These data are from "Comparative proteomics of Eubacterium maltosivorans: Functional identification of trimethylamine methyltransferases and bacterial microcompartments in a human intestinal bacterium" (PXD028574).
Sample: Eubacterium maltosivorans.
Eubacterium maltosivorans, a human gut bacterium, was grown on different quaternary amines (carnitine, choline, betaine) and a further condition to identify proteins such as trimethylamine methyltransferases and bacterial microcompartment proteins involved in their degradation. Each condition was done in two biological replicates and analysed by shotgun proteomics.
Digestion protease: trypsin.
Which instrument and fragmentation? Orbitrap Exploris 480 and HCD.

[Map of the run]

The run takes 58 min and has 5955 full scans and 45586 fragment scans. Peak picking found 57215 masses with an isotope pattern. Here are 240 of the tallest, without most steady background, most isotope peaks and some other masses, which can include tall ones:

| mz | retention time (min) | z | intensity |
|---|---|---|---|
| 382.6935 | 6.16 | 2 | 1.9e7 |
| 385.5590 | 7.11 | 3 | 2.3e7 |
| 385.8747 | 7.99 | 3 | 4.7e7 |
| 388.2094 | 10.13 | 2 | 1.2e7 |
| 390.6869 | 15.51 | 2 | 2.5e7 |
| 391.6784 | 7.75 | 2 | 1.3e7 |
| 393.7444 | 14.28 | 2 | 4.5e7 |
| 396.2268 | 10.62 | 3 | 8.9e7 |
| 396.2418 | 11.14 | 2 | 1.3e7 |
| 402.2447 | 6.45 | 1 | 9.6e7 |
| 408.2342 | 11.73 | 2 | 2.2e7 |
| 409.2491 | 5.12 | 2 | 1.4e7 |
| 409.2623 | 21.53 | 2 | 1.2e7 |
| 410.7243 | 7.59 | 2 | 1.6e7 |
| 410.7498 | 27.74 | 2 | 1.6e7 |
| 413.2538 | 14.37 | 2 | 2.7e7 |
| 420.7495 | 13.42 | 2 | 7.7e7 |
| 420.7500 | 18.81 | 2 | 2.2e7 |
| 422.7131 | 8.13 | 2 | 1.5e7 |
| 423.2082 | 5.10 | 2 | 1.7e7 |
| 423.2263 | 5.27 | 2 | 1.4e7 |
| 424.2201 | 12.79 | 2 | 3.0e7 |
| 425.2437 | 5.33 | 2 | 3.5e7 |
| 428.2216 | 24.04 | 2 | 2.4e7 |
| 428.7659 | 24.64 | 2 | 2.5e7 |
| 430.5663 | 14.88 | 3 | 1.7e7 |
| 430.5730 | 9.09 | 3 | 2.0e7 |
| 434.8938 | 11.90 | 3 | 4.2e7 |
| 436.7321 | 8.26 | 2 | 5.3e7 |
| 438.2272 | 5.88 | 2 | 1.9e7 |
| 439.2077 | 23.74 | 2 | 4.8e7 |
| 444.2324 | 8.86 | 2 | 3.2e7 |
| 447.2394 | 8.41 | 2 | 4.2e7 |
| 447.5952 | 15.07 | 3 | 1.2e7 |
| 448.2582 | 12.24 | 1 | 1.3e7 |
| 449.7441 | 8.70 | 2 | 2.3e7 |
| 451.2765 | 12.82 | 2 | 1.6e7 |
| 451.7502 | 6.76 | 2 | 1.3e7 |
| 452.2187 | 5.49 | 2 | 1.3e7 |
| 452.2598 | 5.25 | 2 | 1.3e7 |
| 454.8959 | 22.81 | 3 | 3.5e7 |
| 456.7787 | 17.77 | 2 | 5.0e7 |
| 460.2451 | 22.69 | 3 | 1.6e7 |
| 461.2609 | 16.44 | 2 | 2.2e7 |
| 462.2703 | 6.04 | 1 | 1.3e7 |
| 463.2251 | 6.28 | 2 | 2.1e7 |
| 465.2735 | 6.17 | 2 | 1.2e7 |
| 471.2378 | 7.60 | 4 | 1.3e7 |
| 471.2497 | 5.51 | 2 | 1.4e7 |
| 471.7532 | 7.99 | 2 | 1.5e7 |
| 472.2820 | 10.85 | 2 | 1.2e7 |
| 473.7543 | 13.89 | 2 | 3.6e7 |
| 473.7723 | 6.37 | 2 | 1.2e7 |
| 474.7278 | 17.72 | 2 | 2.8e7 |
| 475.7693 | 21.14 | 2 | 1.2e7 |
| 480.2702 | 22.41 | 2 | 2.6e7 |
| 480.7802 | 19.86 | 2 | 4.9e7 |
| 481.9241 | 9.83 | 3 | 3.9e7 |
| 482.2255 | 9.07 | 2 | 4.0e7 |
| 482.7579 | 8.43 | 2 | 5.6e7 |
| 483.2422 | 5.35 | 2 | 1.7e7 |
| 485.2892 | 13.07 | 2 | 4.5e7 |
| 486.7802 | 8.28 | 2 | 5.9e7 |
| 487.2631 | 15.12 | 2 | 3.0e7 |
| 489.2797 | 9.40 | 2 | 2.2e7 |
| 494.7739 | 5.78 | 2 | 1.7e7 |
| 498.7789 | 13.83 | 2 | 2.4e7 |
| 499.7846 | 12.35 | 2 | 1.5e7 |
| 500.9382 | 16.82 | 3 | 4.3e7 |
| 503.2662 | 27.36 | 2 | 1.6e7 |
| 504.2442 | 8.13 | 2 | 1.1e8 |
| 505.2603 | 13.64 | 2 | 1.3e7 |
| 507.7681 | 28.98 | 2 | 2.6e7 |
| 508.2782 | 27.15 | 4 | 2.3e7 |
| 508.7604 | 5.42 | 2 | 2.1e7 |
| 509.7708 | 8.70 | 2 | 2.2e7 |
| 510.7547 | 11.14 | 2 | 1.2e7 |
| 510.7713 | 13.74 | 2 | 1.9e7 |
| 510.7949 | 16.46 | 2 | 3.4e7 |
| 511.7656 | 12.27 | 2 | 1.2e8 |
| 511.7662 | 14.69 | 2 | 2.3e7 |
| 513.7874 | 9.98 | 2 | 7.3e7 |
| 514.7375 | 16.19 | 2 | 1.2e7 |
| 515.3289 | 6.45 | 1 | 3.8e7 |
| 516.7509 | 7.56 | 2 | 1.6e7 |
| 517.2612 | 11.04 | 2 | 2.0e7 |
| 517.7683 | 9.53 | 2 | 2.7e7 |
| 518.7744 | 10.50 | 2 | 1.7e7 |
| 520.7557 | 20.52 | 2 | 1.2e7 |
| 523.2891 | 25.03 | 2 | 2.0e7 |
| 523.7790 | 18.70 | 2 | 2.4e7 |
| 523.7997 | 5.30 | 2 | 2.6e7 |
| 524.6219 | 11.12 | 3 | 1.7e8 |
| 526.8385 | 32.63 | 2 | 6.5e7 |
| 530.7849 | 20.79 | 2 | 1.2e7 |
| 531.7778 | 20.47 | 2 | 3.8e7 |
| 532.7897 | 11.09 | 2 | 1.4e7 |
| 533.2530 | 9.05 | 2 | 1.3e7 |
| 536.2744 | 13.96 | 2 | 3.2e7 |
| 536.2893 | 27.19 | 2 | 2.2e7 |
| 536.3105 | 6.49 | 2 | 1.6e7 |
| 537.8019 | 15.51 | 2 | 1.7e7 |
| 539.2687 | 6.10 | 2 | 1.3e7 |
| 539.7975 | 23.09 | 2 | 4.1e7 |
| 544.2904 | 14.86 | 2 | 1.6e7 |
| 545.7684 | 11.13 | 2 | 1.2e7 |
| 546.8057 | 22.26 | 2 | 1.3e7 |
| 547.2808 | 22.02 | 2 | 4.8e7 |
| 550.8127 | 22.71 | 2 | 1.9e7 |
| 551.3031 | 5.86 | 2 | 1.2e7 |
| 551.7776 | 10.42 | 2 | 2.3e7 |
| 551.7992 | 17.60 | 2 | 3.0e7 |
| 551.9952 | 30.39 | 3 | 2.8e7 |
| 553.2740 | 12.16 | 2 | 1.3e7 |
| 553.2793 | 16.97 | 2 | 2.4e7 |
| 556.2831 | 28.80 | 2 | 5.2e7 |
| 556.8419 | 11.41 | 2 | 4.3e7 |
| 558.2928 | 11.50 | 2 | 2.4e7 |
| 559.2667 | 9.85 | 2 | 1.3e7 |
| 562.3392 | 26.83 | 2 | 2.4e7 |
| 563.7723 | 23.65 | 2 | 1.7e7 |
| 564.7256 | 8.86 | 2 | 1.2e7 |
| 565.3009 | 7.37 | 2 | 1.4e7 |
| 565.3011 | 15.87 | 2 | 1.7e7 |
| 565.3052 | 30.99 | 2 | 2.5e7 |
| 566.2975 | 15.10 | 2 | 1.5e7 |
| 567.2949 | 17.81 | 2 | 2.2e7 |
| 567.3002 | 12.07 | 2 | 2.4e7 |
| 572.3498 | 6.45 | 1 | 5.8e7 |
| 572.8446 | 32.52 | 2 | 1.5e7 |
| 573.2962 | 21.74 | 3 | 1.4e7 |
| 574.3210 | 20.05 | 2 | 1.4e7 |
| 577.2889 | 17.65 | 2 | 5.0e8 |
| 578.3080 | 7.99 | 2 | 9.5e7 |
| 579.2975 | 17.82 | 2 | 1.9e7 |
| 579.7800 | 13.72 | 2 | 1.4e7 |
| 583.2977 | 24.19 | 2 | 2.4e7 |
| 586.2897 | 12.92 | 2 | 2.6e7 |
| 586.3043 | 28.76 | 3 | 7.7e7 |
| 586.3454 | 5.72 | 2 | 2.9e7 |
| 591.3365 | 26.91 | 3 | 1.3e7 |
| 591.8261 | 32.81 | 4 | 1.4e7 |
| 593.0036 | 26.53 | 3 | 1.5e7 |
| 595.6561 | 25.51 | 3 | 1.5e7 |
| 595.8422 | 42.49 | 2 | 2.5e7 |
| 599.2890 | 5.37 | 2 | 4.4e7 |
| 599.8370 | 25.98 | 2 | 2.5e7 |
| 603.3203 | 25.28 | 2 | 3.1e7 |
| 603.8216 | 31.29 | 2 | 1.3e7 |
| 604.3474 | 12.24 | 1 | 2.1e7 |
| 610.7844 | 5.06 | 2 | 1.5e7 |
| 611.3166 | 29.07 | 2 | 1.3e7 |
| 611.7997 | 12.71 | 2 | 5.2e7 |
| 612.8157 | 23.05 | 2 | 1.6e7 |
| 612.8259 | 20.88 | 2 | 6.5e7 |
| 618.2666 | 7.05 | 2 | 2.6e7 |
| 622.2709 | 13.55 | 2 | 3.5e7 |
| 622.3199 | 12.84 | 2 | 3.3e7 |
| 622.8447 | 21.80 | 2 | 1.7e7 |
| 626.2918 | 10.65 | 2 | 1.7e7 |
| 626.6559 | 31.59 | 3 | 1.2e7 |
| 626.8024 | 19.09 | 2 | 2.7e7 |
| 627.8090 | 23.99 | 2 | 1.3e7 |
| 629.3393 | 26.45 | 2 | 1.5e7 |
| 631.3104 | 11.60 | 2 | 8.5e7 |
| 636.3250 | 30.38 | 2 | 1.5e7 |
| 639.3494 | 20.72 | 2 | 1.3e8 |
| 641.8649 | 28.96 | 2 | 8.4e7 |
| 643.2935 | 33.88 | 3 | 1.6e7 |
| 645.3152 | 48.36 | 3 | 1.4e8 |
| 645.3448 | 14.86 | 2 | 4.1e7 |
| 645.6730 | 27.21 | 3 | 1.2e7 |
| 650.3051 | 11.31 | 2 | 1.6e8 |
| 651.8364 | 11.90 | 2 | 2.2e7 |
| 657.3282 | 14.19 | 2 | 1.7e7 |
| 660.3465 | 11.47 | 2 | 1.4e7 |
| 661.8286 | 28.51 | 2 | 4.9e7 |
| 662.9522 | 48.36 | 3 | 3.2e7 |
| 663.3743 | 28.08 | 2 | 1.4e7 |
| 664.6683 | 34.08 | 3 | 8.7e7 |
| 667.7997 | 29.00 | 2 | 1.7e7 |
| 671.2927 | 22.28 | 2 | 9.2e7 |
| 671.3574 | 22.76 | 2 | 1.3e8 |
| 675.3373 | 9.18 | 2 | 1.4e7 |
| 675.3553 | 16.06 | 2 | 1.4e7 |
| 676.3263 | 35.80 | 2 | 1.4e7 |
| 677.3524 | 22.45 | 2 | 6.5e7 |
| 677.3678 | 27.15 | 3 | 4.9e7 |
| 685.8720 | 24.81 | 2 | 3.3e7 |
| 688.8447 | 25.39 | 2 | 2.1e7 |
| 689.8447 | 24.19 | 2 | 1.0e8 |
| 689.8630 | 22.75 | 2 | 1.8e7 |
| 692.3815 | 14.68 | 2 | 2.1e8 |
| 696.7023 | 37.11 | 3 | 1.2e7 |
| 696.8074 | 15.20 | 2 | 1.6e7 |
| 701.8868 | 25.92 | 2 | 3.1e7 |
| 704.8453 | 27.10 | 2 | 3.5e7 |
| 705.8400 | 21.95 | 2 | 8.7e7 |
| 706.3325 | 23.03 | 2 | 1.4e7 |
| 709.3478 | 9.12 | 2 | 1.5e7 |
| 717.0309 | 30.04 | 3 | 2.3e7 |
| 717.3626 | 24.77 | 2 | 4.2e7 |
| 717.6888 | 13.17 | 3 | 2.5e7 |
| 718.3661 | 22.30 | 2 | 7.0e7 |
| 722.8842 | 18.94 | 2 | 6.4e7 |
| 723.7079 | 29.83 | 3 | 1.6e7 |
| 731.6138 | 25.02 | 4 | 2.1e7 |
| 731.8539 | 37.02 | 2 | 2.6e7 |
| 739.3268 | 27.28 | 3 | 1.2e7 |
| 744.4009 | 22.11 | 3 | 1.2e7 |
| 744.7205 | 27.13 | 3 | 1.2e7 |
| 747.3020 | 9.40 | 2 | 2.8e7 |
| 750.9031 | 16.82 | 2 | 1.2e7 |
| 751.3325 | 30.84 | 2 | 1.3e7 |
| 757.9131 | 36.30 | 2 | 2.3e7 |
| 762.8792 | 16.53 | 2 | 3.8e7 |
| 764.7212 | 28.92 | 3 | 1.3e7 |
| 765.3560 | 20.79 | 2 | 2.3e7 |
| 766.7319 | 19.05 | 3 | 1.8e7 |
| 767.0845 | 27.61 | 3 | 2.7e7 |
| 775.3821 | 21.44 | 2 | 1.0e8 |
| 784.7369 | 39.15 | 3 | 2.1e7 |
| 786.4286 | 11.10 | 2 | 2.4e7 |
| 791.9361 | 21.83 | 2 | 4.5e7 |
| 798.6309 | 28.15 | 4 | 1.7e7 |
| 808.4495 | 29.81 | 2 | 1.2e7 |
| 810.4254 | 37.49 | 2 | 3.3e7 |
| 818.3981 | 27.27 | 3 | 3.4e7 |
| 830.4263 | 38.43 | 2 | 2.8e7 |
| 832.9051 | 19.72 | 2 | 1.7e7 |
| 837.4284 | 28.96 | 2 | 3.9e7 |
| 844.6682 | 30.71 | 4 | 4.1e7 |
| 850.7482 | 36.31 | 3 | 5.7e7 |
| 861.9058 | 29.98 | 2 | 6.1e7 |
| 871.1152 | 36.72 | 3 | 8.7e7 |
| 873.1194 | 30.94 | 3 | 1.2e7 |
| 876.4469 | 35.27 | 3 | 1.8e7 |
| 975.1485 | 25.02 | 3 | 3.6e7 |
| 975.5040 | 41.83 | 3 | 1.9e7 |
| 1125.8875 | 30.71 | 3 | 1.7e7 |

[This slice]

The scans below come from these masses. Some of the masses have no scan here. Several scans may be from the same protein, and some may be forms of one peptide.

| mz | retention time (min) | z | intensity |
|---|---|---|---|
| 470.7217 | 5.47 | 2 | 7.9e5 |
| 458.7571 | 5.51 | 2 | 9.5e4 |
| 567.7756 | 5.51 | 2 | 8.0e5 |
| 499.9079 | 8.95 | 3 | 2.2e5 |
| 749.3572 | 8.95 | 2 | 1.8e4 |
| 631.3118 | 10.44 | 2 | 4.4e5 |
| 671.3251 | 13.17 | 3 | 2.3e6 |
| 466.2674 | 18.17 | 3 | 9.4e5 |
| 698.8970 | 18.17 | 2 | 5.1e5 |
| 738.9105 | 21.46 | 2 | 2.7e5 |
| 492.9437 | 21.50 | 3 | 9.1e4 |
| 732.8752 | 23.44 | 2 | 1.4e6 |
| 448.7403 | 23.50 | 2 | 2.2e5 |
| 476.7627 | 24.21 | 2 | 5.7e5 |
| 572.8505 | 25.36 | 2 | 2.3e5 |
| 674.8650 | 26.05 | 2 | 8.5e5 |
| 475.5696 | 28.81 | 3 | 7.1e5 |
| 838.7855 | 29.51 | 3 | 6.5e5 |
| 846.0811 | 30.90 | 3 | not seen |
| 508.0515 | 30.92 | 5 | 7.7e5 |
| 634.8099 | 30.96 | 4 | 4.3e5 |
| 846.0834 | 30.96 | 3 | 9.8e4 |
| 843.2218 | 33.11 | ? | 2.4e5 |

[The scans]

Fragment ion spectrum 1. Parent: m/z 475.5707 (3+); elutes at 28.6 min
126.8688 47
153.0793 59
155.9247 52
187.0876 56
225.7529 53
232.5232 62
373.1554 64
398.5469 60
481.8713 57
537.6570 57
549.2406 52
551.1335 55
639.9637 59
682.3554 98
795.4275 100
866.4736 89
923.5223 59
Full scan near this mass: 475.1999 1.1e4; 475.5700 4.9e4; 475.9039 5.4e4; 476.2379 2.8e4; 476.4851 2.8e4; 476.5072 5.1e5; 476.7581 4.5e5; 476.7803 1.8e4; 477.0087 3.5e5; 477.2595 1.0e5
Potential peptides:
* AWDWALTYKDR (fairly confident)
From: Valine--tRNA ligase (valS, A0A4P9C404)
Assigned peaks: b3 = 373.1554, y5 = 682.3554, y6 = 795.4275, y7 = 866.4736

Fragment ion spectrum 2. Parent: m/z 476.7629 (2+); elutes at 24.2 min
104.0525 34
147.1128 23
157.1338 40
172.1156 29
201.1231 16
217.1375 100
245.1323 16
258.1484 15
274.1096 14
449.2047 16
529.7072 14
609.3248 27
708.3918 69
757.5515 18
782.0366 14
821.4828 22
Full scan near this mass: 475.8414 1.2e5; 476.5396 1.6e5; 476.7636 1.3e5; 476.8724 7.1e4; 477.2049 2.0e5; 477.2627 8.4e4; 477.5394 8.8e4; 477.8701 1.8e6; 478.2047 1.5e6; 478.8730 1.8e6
Potential peptides:
* MIVDAYLK (confident)
From: RpiB/LacA/LacB family sugar-phosphate isomerase (CPZ25_014535, A0A4P9CAJ9)
Assigned peaks: immonium M = 104.0525, y1 = 147.1128, a2 = 217.1375, b2 = 245.1323, internal VDAY = 449.2047, y5 = 609.3248, y6 = 708.3918, y7 = 821.4828

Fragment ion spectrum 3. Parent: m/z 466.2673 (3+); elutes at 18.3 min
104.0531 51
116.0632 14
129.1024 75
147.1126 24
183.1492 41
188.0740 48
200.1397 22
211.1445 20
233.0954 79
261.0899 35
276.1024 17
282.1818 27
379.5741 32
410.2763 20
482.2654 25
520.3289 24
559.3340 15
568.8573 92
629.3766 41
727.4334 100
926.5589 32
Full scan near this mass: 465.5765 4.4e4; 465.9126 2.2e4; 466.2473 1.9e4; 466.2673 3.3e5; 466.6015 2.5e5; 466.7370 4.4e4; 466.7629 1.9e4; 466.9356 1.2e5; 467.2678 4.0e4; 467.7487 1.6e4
Potential peptides:
* MEPLAKPAIEAVK (confident)
From: Valine--tRNA ligase (valS, A0A4P9C404)
Assigned peaks: immonium M = 104.0531, y1-H2O = 129.1024, y1 = 147.1126, internal PL-CO = 183.1492, internal AK = 200.1397, internal PL = 211.1445, a2 = 233.0954, b2 = 261.0899, internal PLA = 282.1818, y11+++ = 379.5741, internal PLAK = 410.2763, y10++ = 520.3289, y11++ = 568.8573, y7 = 727.4334, y9 = 926.5589

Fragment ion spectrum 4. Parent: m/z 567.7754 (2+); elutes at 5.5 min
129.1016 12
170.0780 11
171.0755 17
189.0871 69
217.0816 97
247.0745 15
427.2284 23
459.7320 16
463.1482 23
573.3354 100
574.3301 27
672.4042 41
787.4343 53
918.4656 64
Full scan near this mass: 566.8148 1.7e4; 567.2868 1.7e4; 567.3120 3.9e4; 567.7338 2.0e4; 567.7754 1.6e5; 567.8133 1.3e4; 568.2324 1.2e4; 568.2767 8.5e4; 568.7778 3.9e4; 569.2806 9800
Potential peptides:
* SEMDVPNSKK (fairly confident)
From: Valine--tRNA ligase (valS, A0A4P9C404)
Assigned peaks: y1-H2O = 129.1016, a2 = 189.0871, b2 = 217.0816, internal MD = 247.0745, internal PNSK = 427.2284, y8++ = 459.7320, b4 = 463.1482, y5 = 573.3354, y6 = 672.4042, y7 = 787.4343, y8 = 918.4656

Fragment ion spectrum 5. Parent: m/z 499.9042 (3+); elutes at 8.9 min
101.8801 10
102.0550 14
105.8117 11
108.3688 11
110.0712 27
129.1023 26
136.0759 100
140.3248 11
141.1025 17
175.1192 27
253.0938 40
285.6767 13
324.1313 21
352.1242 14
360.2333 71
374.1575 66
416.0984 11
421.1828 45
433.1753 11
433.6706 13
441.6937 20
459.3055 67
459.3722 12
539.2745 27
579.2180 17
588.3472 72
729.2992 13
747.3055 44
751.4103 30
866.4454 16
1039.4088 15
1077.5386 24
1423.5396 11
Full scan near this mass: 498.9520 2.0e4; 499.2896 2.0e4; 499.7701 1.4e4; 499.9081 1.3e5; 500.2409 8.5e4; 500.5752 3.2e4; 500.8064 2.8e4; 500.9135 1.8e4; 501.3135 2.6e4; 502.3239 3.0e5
Potential peptides:
* PAHDPNDYEVGKR (fairly confident)
From: Valine--tRNA ligase (valS, A0A4P9C404)
Assigned peaks: immonium E = 102.0550, immonium H = 110.0712, immonium Y = 136.0759, a2 = 141.1025, y1 = 175.1192, internal HD = 253.0938, y5-H2O++ = 285.6767, internal AHD = 324.1313, y3 = 360.2333, b7++ = 374.1575, b4 = 421.1828, y4 = 459.3055, y9++ = 539.2745, y5 = 588.3472, b7-H2O = 729.2992, b7 = 747.3055, y6 = 751.4103, y7 = 866.4454, b9 = 1039.4088, y9 = 1077.5386

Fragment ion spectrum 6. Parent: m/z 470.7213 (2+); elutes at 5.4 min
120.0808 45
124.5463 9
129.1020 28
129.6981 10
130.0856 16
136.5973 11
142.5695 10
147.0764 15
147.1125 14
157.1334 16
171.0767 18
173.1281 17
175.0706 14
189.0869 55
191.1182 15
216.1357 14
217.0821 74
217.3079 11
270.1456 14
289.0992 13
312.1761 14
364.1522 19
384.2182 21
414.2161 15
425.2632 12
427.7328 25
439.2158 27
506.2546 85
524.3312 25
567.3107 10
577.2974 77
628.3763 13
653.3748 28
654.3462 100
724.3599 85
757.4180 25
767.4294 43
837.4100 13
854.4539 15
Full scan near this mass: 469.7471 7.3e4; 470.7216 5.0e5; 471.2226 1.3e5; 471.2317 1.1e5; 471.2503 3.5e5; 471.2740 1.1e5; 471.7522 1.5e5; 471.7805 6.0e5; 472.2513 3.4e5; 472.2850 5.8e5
Potential peptides:
* SEFAGGGSTK (fairly confident)
From: RpiB/LacA/LacB family sugar-phosphate isomerase (CPZ25_014535, A0A4P9CAJ9)
Assigned peaks: immonium F = 120.0808, y1-H2O = 129.1020, y1-NH3 = 130.0856, y1 = 147.1125, a2 = 189.0869, b2 = 217.0821, b3 = 364.1522, y6 = 506.2546, y7 = 577.2974, y8 = 724.3599

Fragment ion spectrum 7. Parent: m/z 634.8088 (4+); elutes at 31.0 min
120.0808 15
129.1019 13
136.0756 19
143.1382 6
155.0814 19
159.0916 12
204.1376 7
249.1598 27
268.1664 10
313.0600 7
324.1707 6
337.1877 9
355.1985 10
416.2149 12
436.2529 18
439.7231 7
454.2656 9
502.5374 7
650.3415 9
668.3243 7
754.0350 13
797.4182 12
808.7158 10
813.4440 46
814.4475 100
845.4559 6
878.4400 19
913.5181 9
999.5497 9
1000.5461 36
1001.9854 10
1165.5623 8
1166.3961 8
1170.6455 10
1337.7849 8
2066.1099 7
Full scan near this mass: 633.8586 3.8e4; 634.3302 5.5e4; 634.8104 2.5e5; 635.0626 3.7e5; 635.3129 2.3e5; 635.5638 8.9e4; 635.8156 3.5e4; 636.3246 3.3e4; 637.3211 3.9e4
Potential peptides:
* IYAWWQEKDYFKPEVHPDGK (fairly confident)
From: Valine--tRNA ligase (valS, A0A4P9C404)
Assigned peaks: immonium F = 120.0808, y1-H2O = 129.1019, immonium Y = 136.0756, immonium W = 159.0916, y2 = 204.1376, a2 = 249.1598, internal KPE-H2O = 337.1877, internal KPE = 355.1985, y4 = 416.2149, y8++ = 439.7231, internal KPEV = 454.2656, y16+++ = 668.3243, y18+++ = 754.0350, y8 = 878.4400, y16++ = 1001.9854

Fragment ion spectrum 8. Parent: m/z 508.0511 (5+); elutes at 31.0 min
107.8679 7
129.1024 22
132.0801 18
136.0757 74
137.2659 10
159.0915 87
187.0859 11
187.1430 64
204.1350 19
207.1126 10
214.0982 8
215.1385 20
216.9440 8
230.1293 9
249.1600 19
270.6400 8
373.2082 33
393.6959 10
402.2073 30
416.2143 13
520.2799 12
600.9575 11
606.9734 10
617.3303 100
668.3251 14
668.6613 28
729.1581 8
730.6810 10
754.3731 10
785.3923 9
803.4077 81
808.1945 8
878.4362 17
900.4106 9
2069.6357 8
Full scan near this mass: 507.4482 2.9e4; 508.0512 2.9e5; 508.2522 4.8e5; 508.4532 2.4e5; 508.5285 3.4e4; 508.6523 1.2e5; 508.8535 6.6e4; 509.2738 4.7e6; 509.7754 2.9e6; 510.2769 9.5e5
The same neutral mass as scan 7, in a different charge state and at about the same time. The peaks in common include that scan's y2, y4, y8 and y16+++.
Potential peptides:
* IYAWWQEKDYFKPEVHPDGK (tentative)
From: Valine--tRNA ligase (valS, A0A4P9C404), if the peptide is right
Assigned peaks: y1-H2O = 129.1024, immonium Y = 136.0757, immonium W = 159.0915, y2 = 204.1350, a2 = 249.1600, y4 = 416.2143, y16+++ = 668.3251, y16+++ 13C = 668.6613, y8 = 878.4362

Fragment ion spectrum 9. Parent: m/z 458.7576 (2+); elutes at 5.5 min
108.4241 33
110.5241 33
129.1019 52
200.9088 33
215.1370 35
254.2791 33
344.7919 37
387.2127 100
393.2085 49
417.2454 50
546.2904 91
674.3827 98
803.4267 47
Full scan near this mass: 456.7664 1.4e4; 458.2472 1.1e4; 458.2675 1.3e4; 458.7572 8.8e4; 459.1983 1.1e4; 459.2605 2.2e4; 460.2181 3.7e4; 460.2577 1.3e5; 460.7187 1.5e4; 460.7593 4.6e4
Potential peptides:
* LEKELER (confident)
From: Valine--tRNA ligase (valS, A0A4P9C404)
Assigned peaks: a2 = 215.1370, y6-H2O++ = 393.2085, y3 = 417.2454, y4 = 546.2904, y5 = 674.3827, y6 = 803.4267

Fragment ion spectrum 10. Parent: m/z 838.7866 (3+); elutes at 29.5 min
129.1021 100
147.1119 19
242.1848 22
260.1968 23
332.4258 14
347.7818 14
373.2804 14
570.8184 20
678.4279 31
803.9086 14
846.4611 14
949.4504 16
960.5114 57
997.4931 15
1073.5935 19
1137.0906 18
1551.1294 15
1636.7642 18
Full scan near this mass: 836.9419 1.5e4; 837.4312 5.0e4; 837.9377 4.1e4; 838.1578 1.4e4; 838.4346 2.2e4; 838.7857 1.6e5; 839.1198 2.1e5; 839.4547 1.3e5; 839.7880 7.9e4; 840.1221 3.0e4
Potential peptides: no peptide assigned

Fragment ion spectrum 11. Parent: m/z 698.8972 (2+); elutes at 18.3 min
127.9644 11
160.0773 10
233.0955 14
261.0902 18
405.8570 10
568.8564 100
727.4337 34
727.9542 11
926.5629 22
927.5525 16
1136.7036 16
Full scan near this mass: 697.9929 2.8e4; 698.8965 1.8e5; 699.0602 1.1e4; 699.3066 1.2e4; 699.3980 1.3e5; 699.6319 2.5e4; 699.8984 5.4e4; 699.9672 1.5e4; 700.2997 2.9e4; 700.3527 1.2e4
The same neutral mass as scan 3, in a different charge state and at about the same time. Recurring here: scan 3's b2, y7, y9 and y11++.
Potential peptides:
* MEPLAKPAIEAVK (fairly confident)
From: Valine--tRNA ligase (valS, A0A4P9C404)
Assigned peaks: a2 = 233.0955, b2 = 261.0902, y11++ = 568.8564, y7 = 727.4337, y9 = 926.5629, y11 = 1136.7036

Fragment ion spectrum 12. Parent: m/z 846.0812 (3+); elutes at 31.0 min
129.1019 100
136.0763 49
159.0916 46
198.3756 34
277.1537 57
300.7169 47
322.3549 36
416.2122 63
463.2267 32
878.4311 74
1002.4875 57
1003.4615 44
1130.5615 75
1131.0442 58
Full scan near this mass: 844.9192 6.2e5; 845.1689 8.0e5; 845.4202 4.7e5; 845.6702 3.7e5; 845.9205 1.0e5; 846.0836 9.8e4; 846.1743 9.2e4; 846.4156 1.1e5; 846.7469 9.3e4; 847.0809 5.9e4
Potential peptides:
* IYAWWQEKDYFKPEVHPDGK (tentative)
From: Valine--tRNA ligase (valS, A0A4P9C404), if the peptide is right
Assigned peaks: y1-H2O = 129.1019, immonium Y = 136.0763, immonium W = 159.0916, b2 = 277.1537, y4 = 416.2122, internal PEVH = 463.2267, y8 = 878.4311, y18++ = 1130.5615

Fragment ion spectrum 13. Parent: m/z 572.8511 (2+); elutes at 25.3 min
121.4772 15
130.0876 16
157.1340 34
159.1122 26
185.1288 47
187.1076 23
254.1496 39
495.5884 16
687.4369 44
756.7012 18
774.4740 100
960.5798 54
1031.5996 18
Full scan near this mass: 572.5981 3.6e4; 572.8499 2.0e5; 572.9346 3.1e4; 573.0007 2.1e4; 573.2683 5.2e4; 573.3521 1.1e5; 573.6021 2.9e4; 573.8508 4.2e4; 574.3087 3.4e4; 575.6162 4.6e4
Potential peptides:
* LASVSGISAIVK (fairly confident)
From: Valine--tRNA ligase (valS, A0A4P9C404)
Assigned peaks: y1-NH3 = 130.0876, a2 = 157.1340, internal SV-CO = 159.1122, b2 = 185.1288, internal SV = 187.1076, b3-H2O = 254.1496, y7 = 687.4369, y8 = 774.4740, y10 = 960.5798, y11 = 1031.5996

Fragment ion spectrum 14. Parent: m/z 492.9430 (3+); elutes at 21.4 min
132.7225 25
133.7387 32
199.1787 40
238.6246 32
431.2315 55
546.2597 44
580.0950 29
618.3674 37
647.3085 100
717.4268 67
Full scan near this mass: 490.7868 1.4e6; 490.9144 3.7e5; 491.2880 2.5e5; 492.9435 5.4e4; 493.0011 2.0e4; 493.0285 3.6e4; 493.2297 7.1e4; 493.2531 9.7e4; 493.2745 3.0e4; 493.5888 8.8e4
Potential peptides:
* KTQLFVITDNAAR (fairly confident)
From: Valine--tRNA ligase (valS, A0A4P9C404)
Assigned peaks: y4 = 431.2315, y5 = 546.2597, b5 = 618.3674, y6 = 647.3085, b6 = 717.4268

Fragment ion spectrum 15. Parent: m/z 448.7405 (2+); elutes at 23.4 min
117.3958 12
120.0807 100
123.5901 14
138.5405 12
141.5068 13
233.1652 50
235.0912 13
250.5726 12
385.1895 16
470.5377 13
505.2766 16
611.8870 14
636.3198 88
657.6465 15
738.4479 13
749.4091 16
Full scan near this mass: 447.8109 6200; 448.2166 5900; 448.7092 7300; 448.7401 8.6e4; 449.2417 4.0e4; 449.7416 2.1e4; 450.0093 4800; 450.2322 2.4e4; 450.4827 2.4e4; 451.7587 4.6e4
Potential peptides:
* FLMAC(pam)IK (tentative)
From: Valine--tRNA ligase (valS, A0A4P9C404), if the peptide is right
Assigned peaks: immonium F = 120.0807, a2 = 233.1652, y4 = 505.2766, y5 = 636.3198, y6 = 749.4091

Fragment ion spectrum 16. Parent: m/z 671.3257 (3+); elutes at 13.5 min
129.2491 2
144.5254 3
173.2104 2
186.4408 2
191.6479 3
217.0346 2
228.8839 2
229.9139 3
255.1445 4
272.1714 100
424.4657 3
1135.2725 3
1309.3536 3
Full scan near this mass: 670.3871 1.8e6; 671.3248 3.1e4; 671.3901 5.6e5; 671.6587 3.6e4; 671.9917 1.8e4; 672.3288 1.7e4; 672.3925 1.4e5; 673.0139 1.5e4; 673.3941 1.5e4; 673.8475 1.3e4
Potential peptides: unknown

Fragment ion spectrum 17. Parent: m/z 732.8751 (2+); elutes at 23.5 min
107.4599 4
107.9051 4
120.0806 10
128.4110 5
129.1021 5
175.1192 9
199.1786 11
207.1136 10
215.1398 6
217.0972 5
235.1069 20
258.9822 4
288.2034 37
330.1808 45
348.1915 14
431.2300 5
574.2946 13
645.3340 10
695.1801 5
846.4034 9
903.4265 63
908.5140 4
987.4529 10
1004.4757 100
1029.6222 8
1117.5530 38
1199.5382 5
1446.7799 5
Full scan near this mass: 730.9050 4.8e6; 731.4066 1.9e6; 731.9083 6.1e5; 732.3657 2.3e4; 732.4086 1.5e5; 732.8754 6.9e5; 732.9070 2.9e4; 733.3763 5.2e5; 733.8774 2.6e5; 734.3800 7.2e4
Potential peptides:
* FSIITGNSAGNDIR (confident)
From: Valine--tRNA ligase (valS, A0A4P9C404)
Assigned peaks: immonium F = 120.0806, y1 = 175.1192, a2 = 207.1136, internal IT = 215.1398, b2-H2O = 217.0972, b2 = 235.1069, y2 = 288.2034, b3-H2O = 330.1808, b3 = 348.1915, y5 = 574.2946, y6 = 645.3340, y8 = 846.4034, y9 = 903.4265, y10-NH3 = 987.4529, y10 = 1004.4757, y11 = 1117.5530

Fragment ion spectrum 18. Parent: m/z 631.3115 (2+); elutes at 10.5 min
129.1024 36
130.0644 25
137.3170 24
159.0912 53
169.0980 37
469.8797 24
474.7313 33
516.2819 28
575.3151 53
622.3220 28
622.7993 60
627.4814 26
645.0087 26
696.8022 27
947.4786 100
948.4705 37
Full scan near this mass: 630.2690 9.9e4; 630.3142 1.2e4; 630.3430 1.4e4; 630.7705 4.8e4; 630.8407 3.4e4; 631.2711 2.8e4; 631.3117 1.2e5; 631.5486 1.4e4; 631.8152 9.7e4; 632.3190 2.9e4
Potential peptides:
* WQDEKLEASR (tentative)
From: Valine--tRNA ligase (valS, A0A4P9C404), if the peptide is right
Assigned peaks: immonium W = 159.0912, y5 = 575.3151, precursor-NH3++ = 622.7993, y8 = 947.4786

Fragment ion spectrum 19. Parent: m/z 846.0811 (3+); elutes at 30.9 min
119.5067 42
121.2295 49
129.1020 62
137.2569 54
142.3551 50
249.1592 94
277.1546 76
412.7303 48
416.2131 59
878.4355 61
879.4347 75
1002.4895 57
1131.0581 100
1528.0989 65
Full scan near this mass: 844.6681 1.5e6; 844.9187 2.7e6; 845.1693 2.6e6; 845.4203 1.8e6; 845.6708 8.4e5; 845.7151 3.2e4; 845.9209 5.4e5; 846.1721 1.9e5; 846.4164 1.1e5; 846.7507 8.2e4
Potential peptides:
* IYAWWQEKDYFKPEVHPDGK (tentative)
From: Valine--tRNA ligase (valS, A0A4P9C404), if the peptide is right
Assigned peaks: y1-H2O = 129.1020, a2 = 249.1592, b2 = 277.1546, y4 = 416.2131, y8 = 878.4355

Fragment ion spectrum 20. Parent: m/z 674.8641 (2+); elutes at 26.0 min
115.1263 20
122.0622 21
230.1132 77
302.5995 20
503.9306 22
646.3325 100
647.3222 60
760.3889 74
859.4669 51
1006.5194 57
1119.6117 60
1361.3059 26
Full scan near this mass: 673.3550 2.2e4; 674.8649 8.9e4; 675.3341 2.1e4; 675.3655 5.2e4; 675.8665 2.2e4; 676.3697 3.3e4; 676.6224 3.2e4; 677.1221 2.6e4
Potential peptides:
* TQLFVITDNAAR (fairly confident)
From: Valine--tRNA ligase (valS, A0A4P9C404)
Assigned peaks: b2 = 230.1132, y6 = 647.3222, y7 = 760.3889, y8 = 859.4669, y9 = 1006.5194, y10 = 1119.6117

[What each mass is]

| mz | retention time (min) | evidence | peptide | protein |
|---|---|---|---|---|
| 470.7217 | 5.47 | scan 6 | SEFAGGGSTK | RpiB/LacA/LacB family sugar-phosphate isomerase (A0A4P9CAJ9) |
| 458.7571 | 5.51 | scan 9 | LEKELER | valS |
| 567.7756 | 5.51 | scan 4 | SEMDVPNSKK | valS |
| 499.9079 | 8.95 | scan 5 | PAHDPNDYEVGKR | valS |
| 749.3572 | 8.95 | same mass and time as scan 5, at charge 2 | PAHDPNDYEVGKR | valS |
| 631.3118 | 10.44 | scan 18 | WQDEKLEASR (uncertain) | valS, if the peptide is right |
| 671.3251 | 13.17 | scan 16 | unlabelled | - |
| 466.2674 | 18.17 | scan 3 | MEPLAKPAIEAVK | valS |
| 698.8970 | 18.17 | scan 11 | MEPLAKPAIEAVK | valS |
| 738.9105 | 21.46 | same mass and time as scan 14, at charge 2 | KTQLFVITDNAAR | valS |
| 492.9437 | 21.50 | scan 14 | KTQLFVITDNAAR | valS |
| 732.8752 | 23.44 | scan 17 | FSIITGNSAGNDIR | valS |
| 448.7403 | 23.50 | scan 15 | FLMAC(pam)IK (uncertain) | valS, if the peptide is right |
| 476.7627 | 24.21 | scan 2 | MIVDAYLK | RpiB/LacA/LacB family sugar-phosphate isomerase (A0A4P9CAJ9) |
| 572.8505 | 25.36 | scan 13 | LASVSGISAIVK | valS |
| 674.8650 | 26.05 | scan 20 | TQLFVITDNAAR | valS |
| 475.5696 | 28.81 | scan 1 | AWDWALTYKDR | valS |
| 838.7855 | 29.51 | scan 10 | unlabelled | - |
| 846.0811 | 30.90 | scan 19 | IYAWWQEKDYFKPEVHPDGK (uncertain) | valS, if the peptide is right |
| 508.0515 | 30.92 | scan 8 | IYAWWQEKDYFKPEVHPDGK (uncertain) | valS, if the peptide is right |
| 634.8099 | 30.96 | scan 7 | IYAWWQEKDYFKPEVHPDGK | valS |
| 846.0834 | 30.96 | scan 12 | IYAWWQEKDYFKPEVHPDGK (uncertain) | valS, if the peptide is right |
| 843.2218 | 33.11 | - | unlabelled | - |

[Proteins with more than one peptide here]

- Scans 1, 3, 4, 5, 7, 9, 11, 13, 14, 17 and 20: 10 peptides of Valine--tRNA ligase (valS, A0A4P9C404). These scans cover residues 18-37, 118-128, 278-290, 366-378, 551-564, 744-765, 779-790 and 831-837 of its 882 residues. Scans 8, 12, 15, 18 and 19 may belong here too.
- Scans 2 and 6: 2 peptides of RpiB/LacA/LacB family sugar-phosphate isomerase (CPZ25_014535, A0A4P9CAJ9). These scans cover residues 118-135 of its 149 residues.